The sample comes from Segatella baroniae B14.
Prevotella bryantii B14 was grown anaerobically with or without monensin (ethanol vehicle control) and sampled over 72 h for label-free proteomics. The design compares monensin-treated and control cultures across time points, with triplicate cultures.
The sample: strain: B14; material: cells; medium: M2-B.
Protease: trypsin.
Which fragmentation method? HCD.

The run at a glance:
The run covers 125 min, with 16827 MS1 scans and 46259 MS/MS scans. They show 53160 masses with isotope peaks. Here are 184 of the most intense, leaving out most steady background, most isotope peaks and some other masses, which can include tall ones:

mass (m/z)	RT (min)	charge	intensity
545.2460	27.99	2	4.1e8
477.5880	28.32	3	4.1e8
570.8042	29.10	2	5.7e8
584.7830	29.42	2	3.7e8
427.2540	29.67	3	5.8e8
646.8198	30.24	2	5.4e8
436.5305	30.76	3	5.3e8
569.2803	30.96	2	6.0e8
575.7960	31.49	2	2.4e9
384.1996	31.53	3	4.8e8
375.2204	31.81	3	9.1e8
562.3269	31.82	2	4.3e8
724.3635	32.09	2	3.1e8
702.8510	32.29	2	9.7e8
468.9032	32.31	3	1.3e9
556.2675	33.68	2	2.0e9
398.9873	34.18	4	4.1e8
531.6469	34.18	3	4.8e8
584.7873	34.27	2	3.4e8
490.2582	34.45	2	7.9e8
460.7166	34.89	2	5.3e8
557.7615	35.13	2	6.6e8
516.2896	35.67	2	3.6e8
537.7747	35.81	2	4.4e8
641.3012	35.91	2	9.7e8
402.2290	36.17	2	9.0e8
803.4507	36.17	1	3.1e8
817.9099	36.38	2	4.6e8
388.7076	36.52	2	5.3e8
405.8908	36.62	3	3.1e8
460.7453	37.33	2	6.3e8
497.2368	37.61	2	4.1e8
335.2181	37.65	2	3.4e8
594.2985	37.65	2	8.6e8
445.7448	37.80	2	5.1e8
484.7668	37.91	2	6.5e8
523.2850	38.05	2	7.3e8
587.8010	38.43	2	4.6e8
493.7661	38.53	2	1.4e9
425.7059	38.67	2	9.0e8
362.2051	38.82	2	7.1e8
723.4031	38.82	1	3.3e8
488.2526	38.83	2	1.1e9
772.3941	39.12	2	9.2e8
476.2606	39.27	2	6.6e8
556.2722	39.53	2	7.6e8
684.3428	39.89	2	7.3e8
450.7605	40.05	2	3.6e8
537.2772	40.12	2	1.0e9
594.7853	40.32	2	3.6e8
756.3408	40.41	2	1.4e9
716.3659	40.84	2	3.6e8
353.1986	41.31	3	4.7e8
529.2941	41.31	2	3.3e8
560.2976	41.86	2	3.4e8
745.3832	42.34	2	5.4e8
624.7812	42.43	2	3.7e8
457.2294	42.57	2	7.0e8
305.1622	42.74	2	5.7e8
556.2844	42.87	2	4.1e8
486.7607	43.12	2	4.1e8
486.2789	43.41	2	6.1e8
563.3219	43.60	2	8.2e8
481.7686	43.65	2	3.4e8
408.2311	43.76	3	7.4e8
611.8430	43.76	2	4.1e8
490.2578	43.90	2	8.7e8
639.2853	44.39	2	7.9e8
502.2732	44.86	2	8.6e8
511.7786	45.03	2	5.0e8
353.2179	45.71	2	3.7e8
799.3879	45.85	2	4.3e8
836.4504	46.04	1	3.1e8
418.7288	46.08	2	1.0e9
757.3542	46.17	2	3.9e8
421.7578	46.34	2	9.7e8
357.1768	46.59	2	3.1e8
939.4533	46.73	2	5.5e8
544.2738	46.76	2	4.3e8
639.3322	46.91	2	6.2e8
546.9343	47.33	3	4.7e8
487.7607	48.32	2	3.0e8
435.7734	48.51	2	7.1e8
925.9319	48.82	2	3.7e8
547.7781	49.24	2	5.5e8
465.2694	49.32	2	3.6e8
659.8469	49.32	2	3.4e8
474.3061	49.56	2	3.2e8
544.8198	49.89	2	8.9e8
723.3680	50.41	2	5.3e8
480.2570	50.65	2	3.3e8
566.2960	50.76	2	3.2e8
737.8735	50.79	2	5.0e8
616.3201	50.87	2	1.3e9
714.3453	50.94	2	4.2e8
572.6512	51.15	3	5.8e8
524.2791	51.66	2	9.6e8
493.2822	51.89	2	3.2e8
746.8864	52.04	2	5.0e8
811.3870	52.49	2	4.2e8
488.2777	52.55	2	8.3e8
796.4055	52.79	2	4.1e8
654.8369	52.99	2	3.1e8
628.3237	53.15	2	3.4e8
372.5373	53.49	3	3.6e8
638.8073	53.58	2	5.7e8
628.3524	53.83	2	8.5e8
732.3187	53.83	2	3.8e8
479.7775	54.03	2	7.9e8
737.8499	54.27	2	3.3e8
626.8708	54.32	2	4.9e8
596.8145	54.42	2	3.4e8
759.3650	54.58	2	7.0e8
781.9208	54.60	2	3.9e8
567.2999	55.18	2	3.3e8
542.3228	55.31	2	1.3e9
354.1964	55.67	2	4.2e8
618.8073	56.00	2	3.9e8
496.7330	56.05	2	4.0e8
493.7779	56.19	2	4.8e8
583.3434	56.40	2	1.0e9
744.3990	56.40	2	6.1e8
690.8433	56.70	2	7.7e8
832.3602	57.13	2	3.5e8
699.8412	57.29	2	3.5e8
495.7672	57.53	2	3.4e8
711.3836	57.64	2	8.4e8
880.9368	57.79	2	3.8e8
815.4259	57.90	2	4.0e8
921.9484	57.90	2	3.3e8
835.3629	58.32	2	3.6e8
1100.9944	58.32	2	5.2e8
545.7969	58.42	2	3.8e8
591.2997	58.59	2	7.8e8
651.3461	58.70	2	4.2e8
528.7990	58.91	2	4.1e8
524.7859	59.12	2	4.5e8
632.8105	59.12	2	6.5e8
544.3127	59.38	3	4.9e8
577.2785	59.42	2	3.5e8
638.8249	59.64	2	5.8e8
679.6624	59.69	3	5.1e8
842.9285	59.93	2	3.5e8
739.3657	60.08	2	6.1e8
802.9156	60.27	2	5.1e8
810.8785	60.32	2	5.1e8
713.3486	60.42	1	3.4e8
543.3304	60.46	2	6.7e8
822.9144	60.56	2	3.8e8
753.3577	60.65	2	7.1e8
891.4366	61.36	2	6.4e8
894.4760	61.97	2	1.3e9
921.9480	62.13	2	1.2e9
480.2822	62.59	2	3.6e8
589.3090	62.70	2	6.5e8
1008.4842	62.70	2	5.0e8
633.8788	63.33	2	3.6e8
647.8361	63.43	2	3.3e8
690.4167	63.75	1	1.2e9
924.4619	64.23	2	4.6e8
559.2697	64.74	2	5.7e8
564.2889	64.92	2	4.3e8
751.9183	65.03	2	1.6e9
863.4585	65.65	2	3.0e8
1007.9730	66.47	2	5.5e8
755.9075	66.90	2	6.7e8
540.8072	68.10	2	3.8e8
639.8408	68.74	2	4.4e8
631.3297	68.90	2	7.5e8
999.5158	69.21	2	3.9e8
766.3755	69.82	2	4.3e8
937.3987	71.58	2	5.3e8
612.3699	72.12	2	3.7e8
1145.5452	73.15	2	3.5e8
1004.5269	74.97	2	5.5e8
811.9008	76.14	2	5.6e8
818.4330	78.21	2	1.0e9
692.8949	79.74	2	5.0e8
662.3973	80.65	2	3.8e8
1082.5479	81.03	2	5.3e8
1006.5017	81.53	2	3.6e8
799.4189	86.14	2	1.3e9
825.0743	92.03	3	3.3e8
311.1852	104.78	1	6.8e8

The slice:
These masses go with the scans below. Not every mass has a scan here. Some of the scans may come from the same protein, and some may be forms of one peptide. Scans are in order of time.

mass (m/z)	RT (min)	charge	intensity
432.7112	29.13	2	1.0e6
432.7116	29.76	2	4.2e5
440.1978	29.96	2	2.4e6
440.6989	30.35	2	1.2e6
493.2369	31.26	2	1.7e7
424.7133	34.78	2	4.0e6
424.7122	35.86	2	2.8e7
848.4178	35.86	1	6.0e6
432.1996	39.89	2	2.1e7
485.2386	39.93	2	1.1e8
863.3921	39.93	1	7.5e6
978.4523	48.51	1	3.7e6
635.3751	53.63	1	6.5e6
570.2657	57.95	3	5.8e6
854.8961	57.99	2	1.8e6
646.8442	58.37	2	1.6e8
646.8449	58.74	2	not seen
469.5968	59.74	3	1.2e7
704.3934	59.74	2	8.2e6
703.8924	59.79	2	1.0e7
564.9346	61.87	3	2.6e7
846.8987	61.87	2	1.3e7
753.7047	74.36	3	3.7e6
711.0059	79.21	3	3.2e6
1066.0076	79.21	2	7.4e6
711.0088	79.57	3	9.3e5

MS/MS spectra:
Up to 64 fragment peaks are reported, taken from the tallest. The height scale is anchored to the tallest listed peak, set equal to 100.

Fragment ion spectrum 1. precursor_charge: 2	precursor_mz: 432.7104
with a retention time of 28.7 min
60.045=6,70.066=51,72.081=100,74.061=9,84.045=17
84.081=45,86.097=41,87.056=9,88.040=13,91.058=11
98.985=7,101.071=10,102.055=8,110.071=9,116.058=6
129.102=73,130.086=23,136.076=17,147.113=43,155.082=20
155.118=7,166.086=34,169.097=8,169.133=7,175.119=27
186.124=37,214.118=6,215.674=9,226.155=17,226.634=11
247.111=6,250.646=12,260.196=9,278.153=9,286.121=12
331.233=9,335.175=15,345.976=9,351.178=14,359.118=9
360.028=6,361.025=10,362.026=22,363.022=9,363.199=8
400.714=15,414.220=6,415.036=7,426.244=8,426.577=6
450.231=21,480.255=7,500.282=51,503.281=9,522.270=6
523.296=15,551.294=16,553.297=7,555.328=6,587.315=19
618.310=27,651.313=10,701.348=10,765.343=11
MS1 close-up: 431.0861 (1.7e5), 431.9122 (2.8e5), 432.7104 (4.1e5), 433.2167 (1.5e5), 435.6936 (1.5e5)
What each peak is: {"immonium V": 72.081, "immonium K-NH3": 84.081, "immonium L/I": 86.097, "immonium D": 88.040, "y1-H2O": 129.102, "y1-NH3": 130.086, "y1": 147.113, "b2": 247.111, "y2": 260.196, "y3": 331.233, "int DGDA": 359.118, "y5": 503.281, "y6": 618.310, "y7-CH4SO": 701.348, "y7": 765.343}
Possible identities:
1. VM(ox)DGDALK 99%

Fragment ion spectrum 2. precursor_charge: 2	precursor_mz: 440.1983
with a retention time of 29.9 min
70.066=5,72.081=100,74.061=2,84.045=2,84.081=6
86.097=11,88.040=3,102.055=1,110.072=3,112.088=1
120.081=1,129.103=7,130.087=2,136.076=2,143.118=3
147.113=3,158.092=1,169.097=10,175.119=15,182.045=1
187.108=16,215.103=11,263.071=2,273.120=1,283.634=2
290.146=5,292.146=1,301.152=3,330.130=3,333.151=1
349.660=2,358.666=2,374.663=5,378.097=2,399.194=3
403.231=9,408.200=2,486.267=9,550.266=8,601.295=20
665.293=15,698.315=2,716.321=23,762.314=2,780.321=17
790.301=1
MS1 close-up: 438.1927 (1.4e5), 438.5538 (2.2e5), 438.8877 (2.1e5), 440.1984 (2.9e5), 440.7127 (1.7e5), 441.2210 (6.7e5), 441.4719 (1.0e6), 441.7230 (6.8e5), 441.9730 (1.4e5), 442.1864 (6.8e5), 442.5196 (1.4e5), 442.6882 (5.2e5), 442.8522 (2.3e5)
What each peak is: {"immonium V": 72.081, "immonium L/I": 86.097, "immonium D": 88.040, "immonium R-NH3": 112.088, "y1-NH3": 158.092, "y1": 175.119, "a2": 187.108, "b2": 215.103, "int DM(ox)": 263.071, "y2-NH3": 273.120, "y2": 290.146, "y5-CH4SO++": 301.152, "b3": 330.130, "y5++": 333.151, "int DDM(ox)": 378.097, "y3": 403.231, "p-CH4SO++": 408.200, "y4-CH4SO": 486.267, "y4": 550.266, "y5-CH4SO": 601.295, "y5": 665.293, "y6-CH4SO": 716.321, "y6-H2O": 762.314, "y6": 780.321}
Possible identities:
1. VDDM(ox)LDR 99%

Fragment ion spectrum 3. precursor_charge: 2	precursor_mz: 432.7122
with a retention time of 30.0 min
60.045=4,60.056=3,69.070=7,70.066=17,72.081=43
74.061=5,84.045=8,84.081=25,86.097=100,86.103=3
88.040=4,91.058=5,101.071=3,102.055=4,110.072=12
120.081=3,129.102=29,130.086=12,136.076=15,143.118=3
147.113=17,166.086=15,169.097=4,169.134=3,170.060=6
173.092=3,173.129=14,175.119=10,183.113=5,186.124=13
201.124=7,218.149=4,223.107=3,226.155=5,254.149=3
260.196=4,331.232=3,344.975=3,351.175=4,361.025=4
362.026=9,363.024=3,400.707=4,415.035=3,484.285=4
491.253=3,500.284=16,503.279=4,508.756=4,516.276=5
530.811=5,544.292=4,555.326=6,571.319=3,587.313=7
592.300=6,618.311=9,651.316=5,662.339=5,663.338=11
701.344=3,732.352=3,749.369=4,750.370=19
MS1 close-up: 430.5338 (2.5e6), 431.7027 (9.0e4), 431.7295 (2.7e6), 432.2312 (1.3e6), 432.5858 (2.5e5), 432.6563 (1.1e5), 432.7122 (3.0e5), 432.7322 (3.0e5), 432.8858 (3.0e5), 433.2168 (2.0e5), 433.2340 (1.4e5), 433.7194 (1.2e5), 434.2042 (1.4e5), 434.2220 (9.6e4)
Same precursor as scan 1. Recurring here: that scan's y1, y2, y3, y5 and y6.
What each peak is: {"immonium V": 72.081, "immonium K-NH3": 84.081, "immonium L/I": 86.097, "immonium D": 88.040, "y1-H2O": 129.102, "y1-NH3": 130.086, "y1": 147.113, "b2-CH4SO": 183.113, "y2": 260.196, "y3": 331.232, "p-CH4SO++": 400.707, "y5": 503.279, "y6": 618.311, "y7-CH4SO": 701.344}
Possible identities:
1. VM(ox)DGDALK 90%

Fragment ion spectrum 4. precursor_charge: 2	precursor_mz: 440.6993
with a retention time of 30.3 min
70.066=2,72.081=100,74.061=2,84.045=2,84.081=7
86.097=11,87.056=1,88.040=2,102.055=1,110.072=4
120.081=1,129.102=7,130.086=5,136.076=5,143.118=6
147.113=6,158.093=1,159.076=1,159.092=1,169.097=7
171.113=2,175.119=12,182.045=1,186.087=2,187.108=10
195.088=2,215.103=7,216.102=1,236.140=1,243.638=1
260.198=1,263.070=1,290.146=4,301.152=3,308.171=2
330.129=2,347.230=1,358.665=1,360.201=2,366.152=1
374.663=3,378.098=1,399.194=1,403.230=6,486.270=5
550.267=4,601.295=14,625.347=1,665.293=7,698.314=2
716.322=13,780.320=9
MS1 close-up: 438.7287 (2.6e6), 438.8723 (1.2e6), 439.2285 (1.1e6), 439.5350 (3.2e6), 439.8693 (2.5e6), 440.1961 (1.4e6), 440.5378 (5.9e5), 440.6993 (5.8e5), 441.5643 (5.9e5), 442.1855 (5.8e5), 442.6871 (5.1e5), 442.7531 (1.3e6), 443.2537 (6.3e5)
What each peak is: {"immonium V": 72.081, "immonium L/I": 86.097, "immonium D": 88.040, "y1-NH3": 158.093, "y1": 175.119, "a2": 187.108, "b2": 215.103, "int DM(ox)": 263.070, "y2": 290.146, "b3": 330.129, "int DDM(ox)": 378.098, "y3": 403.230, "y4-CH4SO": 486.270, "y4": 550.267, "y5-CH4SO": 601.295, "y5": 665.293, "y6-CH4SO": 716.322, "y6": 780.320}
Possible identities:
1. VDDM(ox)LDR at M+1 99%

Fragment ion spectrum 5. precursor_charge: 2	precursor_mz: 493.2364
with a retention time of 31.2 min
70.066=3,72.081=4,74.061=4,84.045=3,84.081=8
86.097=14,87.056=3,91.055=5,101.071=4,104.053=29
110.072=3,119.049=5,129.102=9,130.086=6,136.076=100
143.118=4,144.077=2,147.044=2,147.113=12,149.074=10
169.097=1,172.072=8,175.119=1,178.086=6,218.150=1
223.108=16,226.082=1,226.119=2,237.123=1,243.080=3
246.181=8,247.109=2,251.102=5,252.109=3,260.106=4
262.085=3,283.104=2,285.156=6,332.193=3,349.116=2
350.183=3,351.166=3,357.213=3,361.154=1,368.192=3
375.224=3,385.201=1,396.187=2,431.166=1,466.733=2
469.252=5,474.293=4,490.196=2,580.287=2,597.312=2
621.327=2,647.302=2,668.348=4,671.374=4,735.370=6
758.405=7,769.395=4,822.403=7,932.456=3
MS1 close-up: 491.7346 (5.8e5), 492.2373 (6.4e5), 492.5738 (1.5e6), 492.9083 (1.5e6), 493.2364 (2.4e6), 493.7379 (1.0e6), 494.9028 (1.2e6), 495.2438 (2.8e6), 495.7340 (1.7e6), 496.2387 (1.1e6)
What each peak is: {"immonium V": 72.081, "immonium E-H2O": 84.045, "immonium K-NH3": 84.081, "immonium N": 87.056, "immonium M": 104.053, "y1-H2O": 129.102, "y1-NH3": 130.086, "immonium Y": 136.076, "y1": 147.113, "a2": 223.108, "y2": 246.181, "int M(ox)V": 247.109, "b2": 251.102, "int NM(ox)": 262.085, "int SNM(ox)": 349.116, "y3-H2O": 357.213, "int NM(ox)V": 361.154, "y6++": 368.192, "y3": 375.224, "y4": 474.293, "int NM(ox)VE": 490.196, "y5": 621.327, "y6-CH4SO": 671.374, "y6": 735.370, "y7-CH4SO": 758.405, "y7": 822.403}
Possible identities:
1. YSNM(ox)VEVK 99%
Probable second peptide in the scan: MQNGIYTAQHNAK, 3+, precursor 492.57. Ions: y2 218.150, b2 260.106, y3 332.193, y4 469.252, y5 597.312, y6 668.348, y7 769.395, y8 932.456

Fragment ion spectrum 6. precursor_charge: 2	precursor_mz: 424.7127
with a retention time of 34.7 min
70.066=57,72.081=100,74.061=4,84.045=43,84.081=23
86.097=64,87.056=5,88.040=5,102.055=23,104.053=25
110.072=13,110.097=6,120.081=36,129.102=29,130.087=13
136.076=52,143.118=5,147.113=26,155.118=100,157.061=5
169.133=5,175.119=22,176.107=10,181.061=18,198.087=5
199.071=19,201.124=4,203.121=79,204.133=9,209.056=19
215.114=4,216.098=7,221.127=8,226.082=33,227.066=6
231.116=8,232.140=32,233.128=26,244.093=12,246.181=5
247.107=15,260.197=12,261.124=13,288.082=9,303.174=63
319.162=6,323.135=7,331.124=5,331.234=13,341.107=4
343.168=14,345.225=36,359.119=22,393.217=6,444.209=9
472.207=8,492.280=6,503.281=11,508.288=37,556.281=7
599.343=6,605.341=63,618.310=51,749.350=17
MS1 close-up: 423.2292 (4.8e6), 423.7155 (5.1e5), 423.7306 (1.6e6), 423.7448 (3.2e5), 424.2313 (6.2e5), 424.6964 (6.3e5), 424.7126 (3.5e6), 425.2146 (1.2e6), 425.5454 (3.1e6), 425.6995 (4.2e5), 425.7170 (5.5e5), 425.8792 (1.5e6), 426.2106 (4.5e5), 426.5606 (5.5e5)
Against scan 1, this peptide measures about 16.00 Da lighter. Shared peaks include that scan's y1, y2, y3, y5 and y6. Moved by the same mass: that scan's b2 to 231.116, y7 to 749.350.
What each peak is: {"immonium V": 72.081, "immonium K-NH3": 84.081, "immonium L/I": 86.097, "immonium D": 88.040, "immonium M": 104.053, "y1-H2O": 129.102, "y1-NH3": 130.087, "y1": 147.113, "a2": 203.121, "b2": 231.116, "int GDA": 244.093, "y2": 260.197, "int DGD": 288.082, "y3": 331.234, "int DGDA": 359.119, "y5": 503.281, "y6": 618.310, "y7": 749.350}
Possible identities:
1. VMDGDALK 95%

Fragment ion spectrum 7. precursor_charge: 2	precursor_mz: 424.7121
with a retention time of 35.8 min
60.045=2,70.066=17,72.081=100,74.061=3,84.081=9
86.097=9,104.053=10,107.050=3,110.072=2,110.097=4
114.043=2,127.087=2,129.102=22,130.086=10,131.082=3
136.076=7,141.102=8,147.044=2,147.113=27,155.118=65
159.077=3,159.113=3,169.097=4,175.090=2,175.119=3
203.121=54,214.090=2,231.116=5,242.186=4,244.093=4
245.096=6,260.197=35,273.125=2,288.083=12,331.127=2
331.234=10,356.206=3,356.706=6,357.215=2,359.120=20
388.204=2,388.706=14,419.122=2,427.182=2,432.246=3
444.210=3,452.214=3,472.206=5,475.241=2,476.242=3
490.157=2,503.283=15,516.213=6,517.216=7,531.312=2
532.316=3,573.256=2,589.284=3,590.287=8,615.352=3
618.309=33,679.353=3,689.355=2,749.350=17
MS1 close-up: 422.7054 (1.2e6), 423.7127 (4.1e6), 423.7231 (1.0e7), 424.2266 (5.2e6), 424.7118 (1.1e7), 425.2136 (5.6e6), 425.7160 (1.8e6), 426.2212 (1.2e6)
The same precursor as scan 6. The peaks in common include that scan's b2, y1, y2, y3, y5, y6 and y7.
What each peak is: {"immonium V": 72.081, "immonium K-NH3": 84.081, "immonium L/I": 86.097, "immonium M": 104.053, "y1-H2O": 129.102, "y1-NH3": 130.086, "y1": 147.113, "a2": 203.121, "b2": 231.116, "y2-H2O": 242.186, "int GDA": 244.093, "y2": 260.197, "int DGD": 288.083, "y3": 331.234, "int DGDA": 359.120, "int MDGD": 419.122, "y5": 503.283, "y6": 618.309, "y7": 749.350}
Possible identities:
1. VMDGDALK 99%

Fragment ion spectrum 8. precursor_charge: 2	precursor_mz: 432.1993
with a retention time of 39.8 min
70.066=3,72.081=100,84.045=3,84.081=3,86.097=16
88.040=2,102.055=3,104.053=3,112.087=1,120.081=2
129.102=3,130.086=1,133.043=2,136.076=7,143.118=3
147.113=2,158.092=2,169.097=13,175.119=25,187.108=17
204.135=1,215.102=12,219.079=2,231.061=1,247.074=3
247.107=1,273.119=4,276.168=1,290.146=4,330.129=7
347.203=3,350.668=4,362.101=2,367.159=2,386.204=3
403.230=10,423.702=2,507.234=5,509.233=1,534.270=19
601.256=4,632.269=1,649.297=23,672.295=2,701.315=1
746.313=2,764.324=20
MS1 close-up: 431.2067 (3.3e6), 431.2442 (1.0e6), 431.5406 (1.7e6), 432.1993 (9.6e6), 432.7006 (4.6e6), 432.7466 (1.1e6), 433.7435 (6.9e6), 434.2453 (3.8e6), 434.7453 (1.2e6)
Against scan 2, the neutral mass is about 16.00 Da lighter. The peaks in common include scan 2's b2, b3, y1, y2 and y3. Shifted by that mass: that scan's y4 to 534.270, y5 to 649.297, y6 to 764.324.
What each peak is: {"immonium V": 72.081, "immonium L/I": 86.097, "immonium D": 88.040, "immonium M": 104.053, "immonium R-NH3": 112.087, "y1-NH3": 158.092, "y1": 175.119, "a2": 187.108, "b2": 215.102, "int DM-CO": 219.079, "int DD": 231.061, "int DM": 247.074, "y2-NH3": 273.119, "y2": 290.146, "b3": 330.129, "int DDM": 362.101, "y3-NH3": 386.204, "y3": 403.230, "y4": 534.270, "y5-NH3": 632.269, "y5": 649.297, "y6-H2O": 746.313, "y6": 764.324}
Possible identities:
1. VDDMLDR 99%
Probable second peptide in the scan: DRVDDALC(cam)ATR, 3+, precursor 431.21. Ions: y2 276.168, y3 347.203, y4 507.234, b5 601.256, b6 672.295

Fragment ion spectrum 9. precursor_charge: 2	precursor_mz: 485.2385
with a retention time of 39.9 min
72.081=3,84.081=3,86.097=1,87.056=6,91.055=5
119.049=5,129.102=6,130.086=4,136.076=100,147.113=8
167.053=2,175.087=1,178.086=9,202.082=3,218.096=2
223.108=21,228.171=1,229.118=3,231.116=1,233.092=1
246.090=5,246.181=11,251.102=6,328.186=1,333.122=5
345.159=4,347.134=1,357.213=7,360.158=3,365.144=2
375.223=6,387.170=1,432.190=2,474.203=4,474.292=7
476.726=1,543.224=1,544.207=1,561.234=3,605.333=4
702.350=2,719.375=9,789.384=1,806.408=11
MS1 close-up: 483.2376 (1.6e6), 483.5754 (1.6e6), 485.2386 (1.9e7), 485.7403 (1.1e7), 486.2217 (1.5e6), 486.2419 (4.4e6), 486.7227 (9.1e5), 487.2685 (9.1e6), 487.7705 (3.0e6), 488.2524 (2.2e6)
Against scan 5, this peptide measures about 16.00 Da lighter. Shared peaks include that scan's b2, y1, y2, y3 and y4. Shifted by that mass: scan 5's y5 to 605.333, y6 to 719.375, y7 to 806.408.
What each peak is: {"immonium V": 72.081, "immonium K-NH3": 84.081, "immonium N": 87.056, "y1-H2O": 129.102, "y1-NH3": 130.086, "immonium Y": 136.076, "y1": 147.113, "int SN": 202.082, "int NM-CO": 218.096, "a2": 223.108, "y2-H2O": 228.171, "int VE": 229.118, "int MV": 231.116, "b2-H2O": 233.092, "int NM": 246.090, "y2": 246.181, "b2": 251.102, "int VEV": 328.186, "int SNM": 333.122, "int NMV": 345.159, "b3-H2O": 347.134, "y3-H2O": 357.213, "int MVE": 360.158, "b3": 365.144, "y3": 375.223, "int SNMV": 432.190, "int NMVE": 474.203, "y4": 474.292, "p-NH3++": 476.726, "y5": 605.333, "y6-NH3": 702.350, "y6": 719.375, "y7-NH3": 789.384, "y7": 806.408}
Possible identities:
1. YSNMVEVK 99%

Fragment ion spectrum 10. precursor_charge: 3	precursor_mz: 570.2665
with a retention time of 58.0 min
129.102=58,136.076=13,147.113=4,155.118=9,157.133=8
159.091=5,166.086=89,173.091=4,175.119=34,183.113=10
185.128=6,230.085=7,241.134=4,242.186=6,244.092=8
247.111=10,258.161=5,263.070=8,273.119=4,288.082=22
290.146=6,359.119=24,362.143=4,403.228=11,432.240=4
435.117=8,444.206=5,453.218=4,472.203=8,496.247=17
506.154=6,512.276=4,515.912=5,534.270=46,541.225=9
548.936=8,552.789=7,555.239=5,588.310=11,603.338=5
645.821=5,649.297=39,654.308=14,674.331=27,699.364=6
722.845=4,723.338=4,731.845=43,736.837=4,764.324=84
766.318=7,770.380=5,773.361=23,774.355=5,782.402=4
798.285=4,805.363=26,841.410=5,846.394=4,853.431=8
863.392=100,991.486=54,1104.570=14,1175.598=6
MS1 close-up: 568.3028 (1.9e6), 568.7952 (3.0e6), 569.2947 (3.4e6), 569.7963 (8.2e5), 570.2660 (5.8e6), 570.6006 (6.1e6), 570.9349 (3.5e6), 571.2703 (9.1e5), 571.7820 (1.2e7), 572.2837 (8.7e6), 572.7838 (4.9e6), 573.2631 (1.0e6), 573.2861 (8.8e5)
Against scan 2, this peptide measures about 829.40 Da heavier. The peaks in common include scan 2's y1, y2 and y3.
What each peak is: {"int AL-CO": 157.133, "y1": 175.119, "b2-CH4SO": 183.113, "int AL": 185.128, "int LK": 242.186, "int GDA": 244.092, "b2": 247.111, "int M(ox)D": 263.070, "y2-NH3": 273.119, "int DGD": 288.082, "y2": 290.146, "int DGDA": 359.119, "y3": 403.228, "int M(ox)DGD": 435.117, "y8++": 496.247, "y4": 534.270, "b6-CH4SO": 541.225, "p-CH4SO+++": 548.936, "y9++": 552.789, "y10++": 588.310, "y11++": 645.821, "y5": 649.297, "b7-CH4SO": 654.308, "y12++": 674.331, "y13-H2O++": 722.845, "y13-NH3++": 723.338, "y13++": 731.845, "y6": 764.324, "y14-CH4SO++": 773.361, "b8-CH4SO": 782.402, "y14++": 805.363, "b8": 846.394, "y7": 863.392, "y8": 991.486, "y9": 1104.570, "y10": 1175.598}
Possible identities:
1. VM(ox)DGDALKVDDMLDR 99%

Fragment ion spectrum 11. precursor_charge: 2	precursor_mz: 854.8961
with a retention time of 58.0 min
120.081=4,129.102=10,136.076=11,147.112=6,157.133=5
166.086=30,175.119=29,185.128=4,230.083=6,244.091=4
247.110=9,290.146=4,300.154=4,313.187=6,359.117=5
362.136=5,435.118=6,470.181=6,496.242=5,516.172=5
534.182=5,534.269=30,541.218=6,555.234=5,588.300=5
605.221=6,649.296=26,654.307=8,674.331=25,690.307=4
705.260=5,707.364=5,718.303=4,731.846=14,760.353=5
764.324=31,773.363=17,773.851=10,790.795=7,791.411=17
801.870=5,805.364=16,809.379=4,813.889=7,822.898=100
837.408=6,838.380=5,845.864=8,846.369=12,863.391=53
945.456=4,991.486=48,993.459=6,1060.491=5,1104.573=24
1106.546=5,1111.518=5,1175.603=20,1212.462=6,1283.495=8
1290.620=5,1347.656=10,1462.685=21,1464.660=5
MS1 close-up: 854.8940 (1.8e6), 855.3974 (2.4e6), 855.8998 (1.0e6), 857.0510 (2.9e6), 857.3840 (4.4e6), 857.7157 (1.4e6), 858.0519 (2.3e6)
Same neutral mass as scan 10, at another charge and at about the same time. Recurring here: that scan's y8, y8++, y9, y10, y10++, y12++, y13++ and y14++.
What each peak is: {"int AL-CO": 157.133, "y1": 175.119, "int AL": 185.128, "int GDA": 244.091, "b2": 247.110, "y2": 290.146, "int DAL": 300.154, "int DGDA": 359.117, "b3": 362.136, "int M(ox)DGD": 435.118, "y8++": 496.242, "b5-H2O": 516.172, "b5": 534.182, "y4": 534.269, "y10++": 588.300, "b6": 605.221, "y5": 649.296, "b7-CH4SO": 654.307, "y12++": 674.331, "a7": 690.307, "b7": 718.303, "y13++": 731.846, "y6": 764.324, "y14-CH4SO++": 773.363, "y14++": 805.364, "p-CH4SO++": 822.898, "p-NH3++": 846.369, "y7": 863.391, "b9": 945.456, "y8": 991.486, "b10": 1060.491, "y9": 1104.573, "b11-CH4SO": 1111.518, "y10": 1175.603, "y11": 1290.620, "y12": 1347.656, "y13": 1462.685}
Possible identities:
1. VM(ox)DGDALKVDDMLDR 99%

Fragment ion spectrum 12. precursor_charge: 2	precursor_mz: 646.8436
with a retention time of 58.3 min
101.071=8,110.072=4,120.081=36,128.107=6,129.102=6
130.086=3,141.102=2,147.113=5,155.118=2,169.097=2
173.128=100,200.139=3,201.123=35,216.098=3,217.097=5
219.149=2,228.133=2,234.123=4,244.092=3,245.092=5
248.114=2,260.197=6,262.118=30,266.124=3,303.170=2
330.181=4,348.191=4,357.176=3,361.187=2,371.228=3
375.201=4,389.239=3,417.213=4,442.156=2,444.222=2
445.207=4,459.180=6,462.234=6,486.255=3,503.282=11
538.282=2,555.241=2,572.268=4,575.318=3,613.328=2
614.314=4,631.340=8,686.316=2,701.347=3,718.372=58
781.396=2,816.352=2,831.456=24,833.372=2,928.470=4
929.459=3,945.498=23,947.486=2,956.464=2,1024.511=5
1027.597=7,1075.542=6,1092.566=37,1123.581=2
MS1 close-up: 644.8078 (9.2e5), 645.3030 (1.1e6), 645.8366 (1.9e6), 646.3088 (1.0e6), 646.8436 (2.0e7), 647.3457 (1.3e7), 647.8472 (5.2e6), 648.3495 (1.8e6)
What each peak is: {"immonium Q": 101.071, "immonium F": 120.081, "y1-H2O": 129.102, "y1-NH3": 130.086, "y1": 147.113, "a2": 173.128, "int NI-CO": 200.139, "b2": 201.123, "int SQ": 216.098, "int NI": 228.133, "int FN-CO": 234.123, "int NE": 244.092, "y2": 260.197, "int FN": 262.118, "b3-H2O": 330.181, "b3": 348.191, "int NEL": 357.176, "int VFN": 361.187, "y3-H2O": 371.228, "int FNI": 375.201, "y3": 389.239, "b4-H2O": 444.222, "b4-NH3": 445.207, "int SQNE": 459.180, "b4": 462.234, "y4-NH3": 486.255, "y4": 503.282, "b5": 575.318, "y5-H2O": 613.328, "y5-NH3": 614.314, "y5": 631.340, "y6-NH3": 701.347, "y6": 718.372, "y7": 831.456, "y8-NH3": 928.470, "y8": 945.498, "y9-NH3": 1075.542, "y9": 1092.566}
Possible identities:
1. TVFNISQNELK 99%

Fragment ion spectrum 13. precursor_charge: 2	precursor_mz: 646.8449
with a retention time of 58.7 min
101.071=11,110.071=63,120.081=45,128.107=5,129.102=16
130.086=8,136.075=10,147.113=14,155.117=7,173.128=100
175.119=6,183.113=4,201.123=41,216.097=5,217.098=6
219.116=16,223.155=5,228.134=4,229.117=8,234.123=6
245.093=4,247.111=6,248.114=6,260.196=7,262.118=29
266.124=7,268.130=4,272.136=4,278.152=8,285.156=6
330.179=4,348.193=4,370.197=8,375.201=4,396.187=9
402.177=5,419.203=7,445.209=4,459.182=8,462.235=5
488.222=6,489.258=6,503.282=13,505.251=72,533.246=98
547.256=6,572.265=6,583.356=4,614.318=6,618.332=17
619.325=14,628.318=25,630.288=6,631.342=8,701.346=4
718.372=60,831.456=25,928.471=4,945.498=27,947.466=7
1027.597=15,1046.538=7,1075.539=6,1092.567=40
Same precursor as scan 12 and at about the same time. Shared peaks include that scan's y1, y2, y4, y5, y6, y7, y8 and y9.
What each peak is: {"immonium Q": 101.071, "immonium F": 120.081, "y1-H2O": 129.102, "y1-NH3": 130.086, "y1": 147.113, "a2": 173.128, "b2-H2O": 183.113, "b2": 201.123, "int SQ": 216.097, "int NI": 228.134, "int FN-CO": 234.123, "y2": 260.196, "int FN": 262.118, "b3-H2O": 330.179, "b3": 348.193, "int FNI": 375.201, "b4-NH3": 445.209, "int SQNE": 459.182, "b4": 462.235, "y4": 503.282, "y5-NH3": 614.318, "y5": 631.342, "y6-NH3": 701.346, "y6": 718.372, "y7": 831.456, "y8-NH3": 928.471, "y8": 945.498, "y9-NH3": 1075.539, "y9": 1092.567}
Possible identities:
1. TVFNISQNELK 99%

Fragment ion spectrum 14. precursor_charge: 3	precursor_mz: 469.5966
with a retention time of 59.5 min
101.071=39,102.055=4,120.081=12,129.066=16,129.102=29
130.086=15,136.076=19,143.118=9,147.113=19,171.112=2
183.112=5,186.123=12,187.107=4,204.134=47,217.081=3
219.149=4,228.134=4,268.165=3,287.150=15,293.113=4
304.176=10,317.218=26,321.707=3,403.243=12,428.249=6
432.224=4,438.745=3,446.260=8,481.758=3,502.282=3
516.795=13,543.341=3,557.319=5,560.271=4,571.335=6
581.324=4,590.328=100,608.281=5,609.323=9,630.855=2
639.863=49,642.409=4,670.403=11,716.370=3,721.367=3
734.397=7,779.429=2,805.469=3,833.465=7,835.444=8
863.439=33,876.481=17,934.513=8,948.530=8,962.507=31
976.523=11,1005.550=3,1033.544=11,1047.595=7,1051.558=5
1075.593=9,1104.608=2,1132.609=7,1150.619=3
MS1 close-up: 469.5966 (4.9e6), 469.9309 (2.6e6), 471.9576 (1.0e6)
What each peak is: {"a2": 101.071, "immonium E": 102.055, "immonium F": 120.081, "b2": 129.066, "y1-H2O": 129.102, "y1-NH3": 130.086, "immonium Y": 136.076, "int AV-CO": 143.118, "y1": 147.113, "int AV": 171.112, "y2-H2O": 186.123, "y2-NH3": 187.107, "y2": 204.134, "b3": 228.134, "int PGL": 268.165, "int YE": 293.113, "int FR": 304.176, "y3": 317.218, "int VFR": 403.243, "y4-H2O": 428.249, "y8++": 438.745, "y4": 446.260, "y9++": 516.795, "int PGLYE": 560.271, "y10-H2O++": 581.324, "y10++": 590.328, "y5": 609.323, "y11-H2O++": 630.855, "y11++": 639.863, "y7": 779.429, "y8": 876.481}
Possible identities:
1. GAVFRPGLYELGK 99%

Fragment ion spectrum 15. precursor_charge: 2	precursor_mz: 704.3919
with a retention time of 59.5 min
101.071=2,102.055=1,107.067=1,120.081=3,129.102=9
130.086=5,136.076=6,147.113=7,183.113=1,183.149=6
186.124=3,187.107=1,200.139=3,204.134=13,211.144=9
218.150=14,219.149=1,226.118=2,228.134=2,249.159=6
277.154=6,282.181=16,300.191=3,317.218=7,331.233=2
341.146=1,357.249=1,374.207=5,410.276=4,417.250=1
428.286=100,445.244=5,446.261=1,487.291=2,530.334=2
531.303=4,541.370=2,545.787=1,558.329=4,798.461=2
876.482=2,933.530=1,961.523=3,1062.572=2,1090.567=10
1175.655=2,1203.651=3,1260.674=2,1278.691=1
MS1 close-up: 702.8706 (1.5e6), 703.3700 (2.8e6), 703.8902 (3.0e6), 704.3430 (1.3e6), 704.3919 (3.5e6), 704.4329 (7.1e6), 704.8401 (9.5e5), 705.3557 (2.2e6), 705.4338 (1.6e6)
What each peak is: {"a2": 101.071, "immonium E": 102.055, "immonium F": 120.081, "y1-H2O": 129.102, "y1-NH3": 130.086, "immonium Y": 136.076, "y1": 147.113, "y2-H2O": 186.124, "y2-NH3": 187.107, "a3": 200.139, "y2": 204.134, "b3": 228.134, "y3-NH3": 300.191, "y3": 317.218, "y4": 446.261, "b5": 531.303, "b10++": 545.787, "b8": 798.461, "y8": 876.482, "a9": 933.530, "b9": 961.523, "a10": 1062.572, "b10": 1090.567, "a11": 1175.655, "b11": 1203.651, "b12": 1260.674}
Possible identities:
1. GAVFRPGLYELGK at M+1 99%

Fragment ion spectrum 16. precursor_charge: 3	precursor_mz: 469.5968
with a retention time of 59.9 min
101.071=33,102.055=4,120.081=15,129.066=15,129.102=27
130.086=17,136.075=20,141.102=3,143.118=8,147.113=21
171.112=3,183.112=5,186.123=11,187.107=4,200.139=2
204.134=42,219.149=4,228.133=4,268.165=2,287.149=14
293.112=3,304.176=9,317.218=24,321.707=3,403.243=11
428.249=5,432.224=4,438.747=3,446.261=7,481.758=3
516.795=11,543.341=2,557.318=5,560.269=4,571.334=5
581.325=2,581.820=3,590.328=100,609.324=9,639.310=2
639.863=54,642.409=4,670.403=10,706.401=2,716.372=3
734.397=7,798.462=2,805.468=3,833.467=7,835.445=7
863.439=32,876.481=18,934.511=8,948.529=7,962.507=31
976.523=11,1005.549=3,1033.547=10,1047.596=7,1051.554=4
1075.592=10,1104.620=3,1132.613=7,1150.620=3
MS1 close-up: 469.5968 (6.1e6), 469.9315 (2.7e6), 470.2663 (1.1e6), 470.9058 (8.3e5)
Same precursor as scan 14 and at about the same time. Recurring here: that scan's y3, y4, y5, y8, y8++, y9++, y10++ and y11++.
What each peak is: {"a2": 101.071, "immonium E": 102.055, "immonium F": 120.081, "b2": 129.066, "y1-H2O": 129.102, "y1-NH3": 130.086, "immonium Y": 136.075, "int AV-CO": 143.118, "y1": 147.113, "int AV": 171.112, "y2-H2O": 186.123, "y2-NH3": 187.107, "a3": 200.139, "y2": 204.134, "b3": 228.133, "int PGL": 268.165, "int YE": 293.112, "int FR": 304.176, "y3": 317.218, "int VFR": 403.243, "y4-H2O": 428.249, "y8++": 438.747, "y4": 446.261, "y9++": 516.795, "int PGLYE": 560.269, "y10-H2O++": 581.325, "y10-NH3++": 581.820, "y10++": 590.328, "y5": 609.324, "y11++": 639.863, "b8": 798.462, "y8": 876.481}
Possible identities:
1. GAVFRPGLYELGK 99%

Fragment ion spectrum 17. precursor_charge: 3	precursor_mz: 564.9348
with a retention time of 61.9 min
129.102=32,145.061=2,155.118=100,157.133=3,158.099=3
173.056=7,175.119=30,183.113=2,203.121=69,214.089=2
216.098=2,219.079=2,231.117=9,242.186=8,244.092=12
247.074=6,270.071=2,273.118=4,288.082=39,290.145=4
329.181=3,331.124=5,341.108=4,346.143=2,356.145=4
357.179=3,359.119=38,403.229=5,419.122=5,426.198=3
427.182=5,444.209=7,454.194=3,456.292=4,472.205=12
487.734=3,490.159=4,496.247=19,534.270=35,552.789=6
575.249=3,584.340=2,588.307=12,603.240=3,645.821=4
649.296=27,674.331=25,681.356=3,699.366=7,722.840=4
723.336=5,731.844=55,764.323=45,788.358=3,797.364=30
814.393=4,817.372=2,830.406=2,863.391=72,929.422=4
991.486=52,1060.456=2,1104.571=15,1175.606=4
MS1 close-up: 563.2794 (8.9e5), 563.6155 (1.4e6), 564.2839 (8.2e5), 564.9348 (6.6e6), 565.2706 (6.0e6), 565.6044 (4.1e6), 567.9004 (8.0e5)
Compared with scan 11, this peptide measures about 16.00 Da lighter. The peaks in common include scan 11's y7, y8, y8++, y9, y10, y10++, y12++ and y13++. Shifted by that mass, divided by the ion's charge: scan 11's b2 to 231.117, b3 to 346.143, y14++ to 797.364.
What each peak is: {"int DG-CO": 145.061, "int DG": 173.056, "y1": 175.119, "a2": 203.121, "int MD-CO": 219.079, "b2": 231.117, "int LK": 242.186, "int GDA": 244.092, "int MD": 247.074, "y2-NH3": 273.118, "int DGD": 288.082, "y2": 290.145, "b3": 346.143, "int GDAL": 357.179, "int DGDA": 359.119, "y3": 403.229, "int MDGD": 419.122, "y8-NH3++": 487.734, "y8++": 496.247, "y4": 534.270, "y9++": 552.789, "y10++": 588.307, "y11++": 645.821, "y5": 649.296, "y12++": 674.331, "y13-H2O++": 722.840, "y13-NH3++": 723.336, "y13++": 731.844, "y6": 764.323, "y14-H2O++": 788.358, "y14++": 797.364, "b8": 830.406, "y7": 863.391, "y8": 991.486, "y9": 1104.571, "y10": 1175.606}
Possible identities:
1. VMDGDALKVDDMLDR 99%

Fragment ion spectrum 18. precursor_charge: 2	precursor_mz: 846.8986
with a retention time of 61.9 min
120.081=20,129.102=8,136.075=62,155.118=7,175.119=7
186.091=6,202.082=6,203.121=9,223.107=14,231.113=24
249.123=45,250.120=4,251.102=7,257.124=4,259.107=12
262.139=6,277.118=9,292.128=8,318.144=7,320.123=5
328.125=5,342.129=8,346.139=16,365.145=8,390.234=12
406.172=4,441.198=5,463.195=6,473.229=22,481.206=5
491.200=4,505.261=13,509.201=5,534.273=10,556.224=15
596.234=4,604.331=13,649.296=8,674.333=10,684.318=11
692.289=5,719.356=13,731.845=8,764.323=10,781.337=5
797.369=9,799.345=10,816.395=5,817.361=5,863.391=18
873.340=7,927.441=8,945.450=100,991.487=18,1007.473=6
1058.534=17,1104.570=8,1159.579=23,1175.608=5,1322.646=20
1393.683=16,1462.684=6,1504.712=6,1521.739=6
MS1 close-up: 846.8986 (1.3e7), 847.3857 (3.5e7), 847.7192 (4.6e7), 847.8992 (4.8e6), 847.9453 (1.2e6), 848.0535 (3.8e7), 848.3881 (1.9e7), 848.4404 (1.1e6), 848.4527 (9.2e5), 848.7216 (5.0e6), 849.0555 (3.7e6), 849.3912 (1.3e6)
Same neutral mass as scan 17, at another charge and at about the same time. The peaks in common include that scan's y6, y7, y8, y9, y10, y12++, y13++ and y14++.
What each peak is: {"y1": 175.119, "a2": 203.121, "b2": 231.113, "a3": 318.144, "b3": 346.139, "y4": 534.273, "y5": 649.296, "y12++": 674.333, "y13++": 731.845, "y6": 764.323, "y14++": 797.369, "y7": 863.391, "y8": 991.487, "y9": 1104.570, "y10": 1175.608, "y13": 1462.684}
Possible identities:
1. VMDGDALKVDDMLDR 99%
Probable second peptide in the scan: EFSYSNYQQAYTLPEDVDKDK, 3+, precursor 847.38. Ions: y2 262.139, b2 277.118, y3 390.234, y4 505.261, y5 604.331, y6 719.356, y8 945.450, y9 1058.534, y10 1159.579, y11 1322.646, y12 1393.683, y13 1521.739

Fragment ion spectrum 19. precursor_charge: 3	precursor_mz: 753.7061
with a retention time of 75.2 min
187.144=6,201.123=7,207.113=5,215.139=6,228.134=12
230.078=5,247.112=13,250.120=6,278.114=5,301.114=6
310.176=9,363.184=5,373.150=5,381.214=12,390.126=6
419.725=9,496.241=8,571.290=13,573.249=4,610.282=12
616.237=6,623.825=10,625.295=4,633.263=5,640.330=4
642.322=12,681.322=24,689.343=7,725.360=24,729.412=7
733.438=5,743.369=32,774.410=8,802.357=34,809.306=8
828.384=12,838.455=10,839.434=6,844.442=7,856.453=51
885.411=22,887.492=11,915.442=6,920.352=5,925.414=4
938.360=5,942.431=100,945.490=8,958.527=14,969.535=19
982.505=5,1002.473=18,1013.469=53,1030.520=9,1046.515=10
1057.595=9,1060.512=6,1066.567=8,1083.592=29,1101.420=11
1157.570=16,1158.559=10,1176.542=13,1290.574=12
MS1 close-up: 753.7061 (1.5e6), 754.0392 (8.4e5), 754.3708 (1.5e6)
What each peak is: {"int TI-CO": 187.144, "int TI": 215.139, "int LN": 228.134, "int ND": 230.078, "int NY-CO": 250.120, "int NY": 278.114, "int AND": 301.114, "y2": 310.176, "b7-H2O++": 363.184, "y3": 381.214, "b8-H2O++": 419.725, "y4": 496.241, "b5": 571.290, "y5": 610.282, "b11++": 623.825, "b6-NH3": 625.295, "b6": 642.322, "y6": 681.322, "b7-H2O": 725.360, "b7": 743.369, "y7": 828.384, "b8-NH3": 839.434, "b8": 856.453, "y8": 885.411, "y9-NH3": 925.414, "y9": 942.431, "b9": 969.535, "y10": 1013.469, "b10-NH3": 1066.567, "b10": 1083.592, "y11": 1176.542, "y12": 1290.574}
Possible identities:
1. KNDNVATILNYAGGFANDAYK 99%

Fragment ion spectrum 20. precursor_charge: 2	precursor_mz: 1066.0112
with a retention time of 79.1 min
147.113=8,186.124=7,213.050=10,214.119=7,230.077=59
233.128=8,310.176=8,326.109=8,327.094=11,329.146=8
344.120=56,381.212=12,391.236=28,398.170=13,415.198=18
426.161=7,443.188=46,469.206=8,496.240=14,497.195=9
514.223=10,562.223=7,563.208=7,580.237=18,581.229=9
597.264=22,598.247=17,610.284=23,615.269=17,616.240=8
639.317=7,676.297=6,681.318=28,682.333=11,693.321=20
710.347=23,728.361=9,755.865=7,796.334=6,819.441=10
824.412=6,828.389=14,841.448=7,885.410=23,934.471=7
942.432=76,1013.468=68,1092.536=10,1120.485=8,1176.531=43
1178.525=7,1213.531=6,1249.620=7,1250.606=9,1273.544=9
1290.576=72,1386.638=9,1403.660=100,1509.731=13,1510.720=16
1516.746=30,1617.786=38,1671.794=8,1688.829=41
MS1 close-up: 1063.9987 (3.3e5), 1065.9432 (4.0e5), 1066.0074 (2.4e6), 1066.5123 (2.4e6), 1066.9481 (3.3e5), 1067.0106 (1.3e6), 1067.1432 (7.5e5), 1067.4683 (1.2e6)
Relative to scan 19, the neutral mass is about 128.09 Da lighter. The peaks in common include scan 19's y5, y6, y7, y8, y9, y10, y11 and y12. Moved by the same mass: that scan's b6 to 514.223 (b5 here), b7 to 615.269 (b6 here), b8 to 728.361 (b7 here), b9 to 841.448 (b8 here).
What each peak is: {"y1": 147.113, "int NV-CO": 186.124, "b2-NH3": 213.050, "int NV": 214.119, "b2": 230.077, "y2": 310.176, "b3-H2O": 326.109, "b3-NH3": 327.094, "int DNV": 329.146, "b3": 344.120, "y3": 381.212, "b4-NH3": 426.161, "b4": 443.188, "y4": 496.240, "b5-NH3": 497.195, "b5": 514.223, "b6-H2O": 597.264, "b6-NH3": 598.247, "y5": 610.284, "b6": 615.269, "y6": 681.318, "y13-H2O++": 693.321, "b7-H2O": 710.347, "b7": 728.361, "b8-NH3": 824.412, "y7": 828.389, "b8": 841.448, "y8": 885.410, "y9": 942.432, "y10": 1013.468, "y11": 1176.531, "y12-NH3": 1273.544, "y12": 1290.576, "y13-NH3": 1386.638, "y13": 1403.660, "y14": 1516.746, "y15": 1617.786, "y16-NH3": 1671.794, "y16": 1688.829}
Possible identities:
1. NDNVATILNYAGGFANDAYK 99%

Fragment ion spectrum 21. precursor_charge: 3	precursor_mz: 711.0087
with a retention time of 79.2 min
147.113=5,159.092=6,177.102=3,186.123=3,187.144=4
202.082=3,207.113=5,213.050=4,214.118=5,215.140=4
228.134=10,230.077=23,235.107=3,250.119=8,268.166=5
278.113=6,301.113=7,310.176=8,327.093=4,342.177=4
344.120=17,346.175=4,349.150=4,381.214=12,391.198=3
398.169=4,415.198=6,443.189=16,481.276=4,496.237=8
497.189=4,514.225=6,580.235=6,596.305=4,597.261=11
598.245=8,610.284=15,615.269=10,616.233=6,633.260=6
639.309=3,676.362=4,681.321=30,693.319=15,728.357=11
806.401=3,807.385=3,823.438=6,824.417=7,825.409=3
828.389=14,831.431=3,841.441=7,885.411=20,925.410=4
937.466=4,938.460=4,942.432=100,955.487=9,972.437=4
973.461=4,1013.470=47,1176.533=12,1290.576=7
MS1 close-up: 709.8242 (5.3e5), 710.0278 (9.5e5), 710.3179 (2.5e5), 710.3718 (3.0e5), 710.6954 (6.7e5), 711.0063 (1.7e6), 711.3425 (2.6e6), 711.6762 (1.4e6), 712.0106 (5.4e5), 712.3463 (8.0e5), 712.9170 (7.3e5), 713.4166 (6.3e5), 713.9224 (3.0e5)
The same neutral mass as scan 20, in a different charge state and at about the same time. Shared peaks include that scan's y5, y6, y7, y8, y9, y10, y11 and y12.
What each peak is: {"y1": 147.113, "int NV-CO": 186.123, "int TI-CO": 187.144, "a2": 202.082, "int YA-CO": 207.113, "b2-NH3": 213.050, "int NV": 214.118, "int TI": 215.140, "int LN": 228.134, "b2": 230.077, "int YA": 235.107, "int NY-CO": 250.119, "int NY": 278.113, "int AND": 301.113, "y2": 310.176, "b3-NH3": 327.093, "b3": 344.120, "int NYA": 349.150, "y3": 381.214, "int LNY": 391.198, "b4": 443.189, "y4": 496.237, "b5": 514.225, "b6-H2O": 597.261, "b6-NH3": 598.245, "y5": 610.284, "b6": 615.269, "y6": 681.321, "b7": 728.357, "b8-H2O": 823.438, "b8-NH3": 824.417, "y7": 828.389, "b8": 841.441, "y8": 885.411, "y9-NH3": 925.410, "b9-H2O": 937.466, "b9-NH3": 938.460, "y9": 942.432, "b9": 955.487, "y10": 1013.470, "y11": 1176.533, "y12": 1290.576}
Possible identities:
1. NDNVATILNYAGGFANDAYK 99%

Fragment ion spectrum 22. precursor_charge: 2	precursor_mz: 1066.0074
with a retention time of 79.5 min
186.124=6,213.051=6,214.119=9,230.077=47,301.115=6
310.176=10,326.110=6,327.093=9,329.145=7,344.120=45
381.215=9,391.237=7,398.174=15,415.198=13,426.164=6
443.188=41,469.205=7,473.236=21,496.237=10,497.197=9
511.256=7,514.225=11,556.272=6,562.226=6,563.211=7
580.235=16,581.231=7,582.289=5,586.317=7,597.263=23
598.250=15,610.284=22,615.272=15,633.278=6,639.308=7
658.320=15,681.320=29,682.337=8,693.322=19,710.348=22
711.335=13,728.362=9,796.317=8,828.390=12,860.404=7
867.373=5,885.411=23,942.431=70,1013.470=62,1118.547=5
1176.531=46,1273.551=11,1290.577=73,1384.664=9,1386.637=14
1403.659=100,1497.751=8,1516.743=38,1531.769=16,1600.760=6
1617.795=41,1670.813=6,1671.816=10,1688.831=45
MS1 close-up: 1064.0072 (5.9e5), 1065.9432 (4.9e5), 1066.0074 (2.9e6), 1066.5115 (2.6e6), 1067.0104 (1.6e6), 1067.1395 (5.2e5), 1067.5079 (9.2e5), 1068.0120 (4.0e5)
Same neutral mass as scan 21, at another charge and at about the same time. Recurring here: that scan's y5, y6, y7, y8, y9, y10, y11 and y12.
What each peak is: {"int NV-CO": 186.124, "b2-NH3": 213.051, "int NV": 214.119, "b2": 230.077, "int AND": 301.115, "y2": 310.176, "b3-H2O": 326.110, "b3-NH3": 327.093, "int DNV": 329.145, "b3": 344.120, "y3": 381.215, "b4-NH3": 426.164, "b4": 443.188, "y4": 496.237, "b5-NH3": 497.197, "b5": 514.225, "b6-H2O": 597.263, "b6-NH3": 598.250, "y5": 610.284, "b6": 615.272, "y6": 681.320, "y13-H2O++": 693.322, "b7-H2O": 710.348, "b7-NH3": 711.335, "b7": 728.362, "y7": 828.390, "y8": 885.411, "y9": 942.431, "y10": 1013.470, "b10": 1118.547, "y11": 1176.531, "y12-NH3": 1273.551, "y12": 1290.577, "y13-NH3": 1386.637, "y13": 1403.659, "y14": 1516.743, "y15-NH3": 1600.760, "y15": 1617.795, "y16-H2O": 1670.813, "y16-NH3": 1671.816, "y16": 1688.831}
Possible identities:
1. NDNVATILNYAGGFANDAYK 99%

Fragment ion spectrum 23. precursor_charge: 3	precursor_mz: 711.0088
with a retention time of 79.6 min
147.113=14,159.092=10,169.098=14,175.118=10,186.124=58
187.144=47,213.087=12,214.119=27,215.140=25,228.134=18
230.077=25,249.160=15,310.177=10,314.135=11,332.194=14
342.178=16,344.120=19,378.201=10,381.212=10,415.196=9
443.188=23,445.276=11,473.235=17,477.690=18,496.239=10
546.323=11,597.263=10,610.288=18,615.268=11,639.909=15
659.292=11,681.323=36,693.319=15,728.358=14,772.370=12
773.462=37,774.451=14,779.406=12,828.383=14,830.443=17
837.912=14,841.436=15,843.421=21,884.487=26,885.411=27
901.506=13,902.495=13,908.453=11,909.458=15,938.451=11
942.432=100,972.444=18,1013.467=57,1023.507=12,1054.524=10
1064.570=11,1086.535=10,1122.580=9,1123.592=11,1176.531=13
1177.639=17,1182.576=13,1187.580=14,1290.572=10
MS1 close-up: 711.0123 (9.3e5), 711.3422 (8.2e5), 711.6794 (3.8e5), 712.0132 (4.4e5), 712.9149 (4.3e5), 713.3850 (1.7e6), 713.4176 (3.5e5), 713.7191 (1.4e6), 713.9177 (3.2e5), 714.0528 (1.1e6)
Same precursor as scan 21 and at about the same time. Shared peaks include scan 21's y5, y6, y7, y8, y9, y10, y11 and y12.
What each peak is: {"y1": 147.113, "b2": 230.077, "y2": 310.177, "b3": 344.120, "y3": 381.212, "a4": 415.196, "b4": 443.188, "y4": 496.239, "b6-H2O": 597.263, "y5": 610.288, "b6": 615.268, "y6": 681.323, "y13-H2O++": 693.319, "b7": 728.358, "y7": 828.383, "b8": 841.436, "y8": 885.411, "b9-NH3": 938.451, "y9": 942.432, "y10": 1013.467, "y11": 1176.531, "y12": 1290.572}
Possible identities:
1. NDNVATILNYAGGFANDAYK 99%

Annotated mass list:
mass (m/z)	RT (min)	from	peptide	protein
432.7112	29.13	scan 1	VM(ox)DGDALK	Putative polysaccharide biosynthesis protein (D8DUM1)
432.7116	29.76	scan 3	VM(ox)DGDALK	Putative polysaccharide biosynthesis protein (D8DUM1)
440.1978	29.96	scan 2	VDDM(ox)LDR	Putative polysaccharide biosynthesis protein (D8DUM1)
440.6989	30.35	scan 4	VDDM(ox)LDR at M+1	Putative polysaccharide biosynthesis protein (D8DUM1)
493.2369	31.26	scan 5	YSNM(ox)VEVK	Putative polysaccharide biosynthesis protein (D8DUM1)
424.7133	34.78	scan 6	VMDGDALK	Putative polysaccharide biosynthesis protein (D8DUM1)
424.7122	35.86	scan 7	VMDGDALK	Putative polysaccharide biosynthesis protein (D8DUM1)
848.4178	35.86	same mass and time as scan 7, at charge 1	VMDGDALK	Putative polysaccharide biosynthesis protein (D8DUM1)
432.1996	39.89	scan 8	VDDMLDR	Putative polysaccharide biosynthesis protein (D8DUM1)
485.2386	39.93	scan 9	YSNMVEVK	Putative polysaccharide biosynthesis protein (D8DUM1)
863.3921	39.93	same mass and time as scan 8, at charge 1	VDDMLDR	Putative polysaccharide biosynthesis protein (D8DUM1)
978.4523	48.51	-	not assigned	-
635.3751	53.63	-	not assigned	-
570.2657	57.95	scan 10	VM(ox)DGDALKVDDMLDR	Putative polysaccharide biosynthesis protein (D8DUM1)
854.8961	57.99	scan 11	VM(ox)DGDALKVDDMLDR	Putative polysaccharide biosynthesis protein (D8DUM1)
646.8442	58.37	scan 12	TVFNISQNELK	Putative polysaccharide biosynthesis protein (D8DUM1)
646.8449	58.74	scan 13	TVFNISQNELK	Putative polysaccharide biosynthesis protein (D8DUM1)
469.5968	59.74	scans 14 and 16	GAVFRPGLYELGK	Putative polysaccharide biosynthesis protein (D8DUM1)
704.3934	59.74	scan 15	GAVFRPGLYELGK at M+1	Putative polysaccharide biosynthesis protein (D8DUM1)
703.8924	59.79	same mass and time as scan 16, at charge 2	GAVFRPGLYELGK	Putative polysaccharide biosynthesis protein (D8DUM1)
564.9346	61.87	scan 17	VMDGDALKVDDMLDR	Putative polysaccharide biosynthesis protein (D8DUM1)
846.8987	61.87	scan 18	VMDGDALKVDDMLDR	Putative polysaccharide biosynthesis protein (D8DUM1)
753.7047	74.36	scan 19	KNDNVATILNYAGGFANDAYK	Putative polysaccharide biosynthesis protein (D8DUM1)
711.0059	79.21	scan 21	NDNVATILNYAGGFANDAYK	Putative polysaccharide biosynthesis protein (D8DUM1)
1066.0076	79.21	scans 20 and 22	NDNVATILNYAGGFANDAYK	Putative polysaccharide biosynthesis protein (D8DUM1)
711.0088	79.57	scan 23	NDNVATILNYAGGFANDAYK	Putative polysaccharide biosynthesis protein (D8DUM1)

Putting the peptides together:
- Scans 1, 2, 3, 4, 5, 6, 7, 8, 9, 10, 11, 12, 13, 14, 15, 16, 17, 18, 19, 20, 21, 22 and 23: 8 peptides of Putative polysaccharide biosynthesis protein (PBR_2420, D8DUM1, Segatella baroniae). These scans cover residues 278-298, 312-322 and 326-361 of its 750 residues.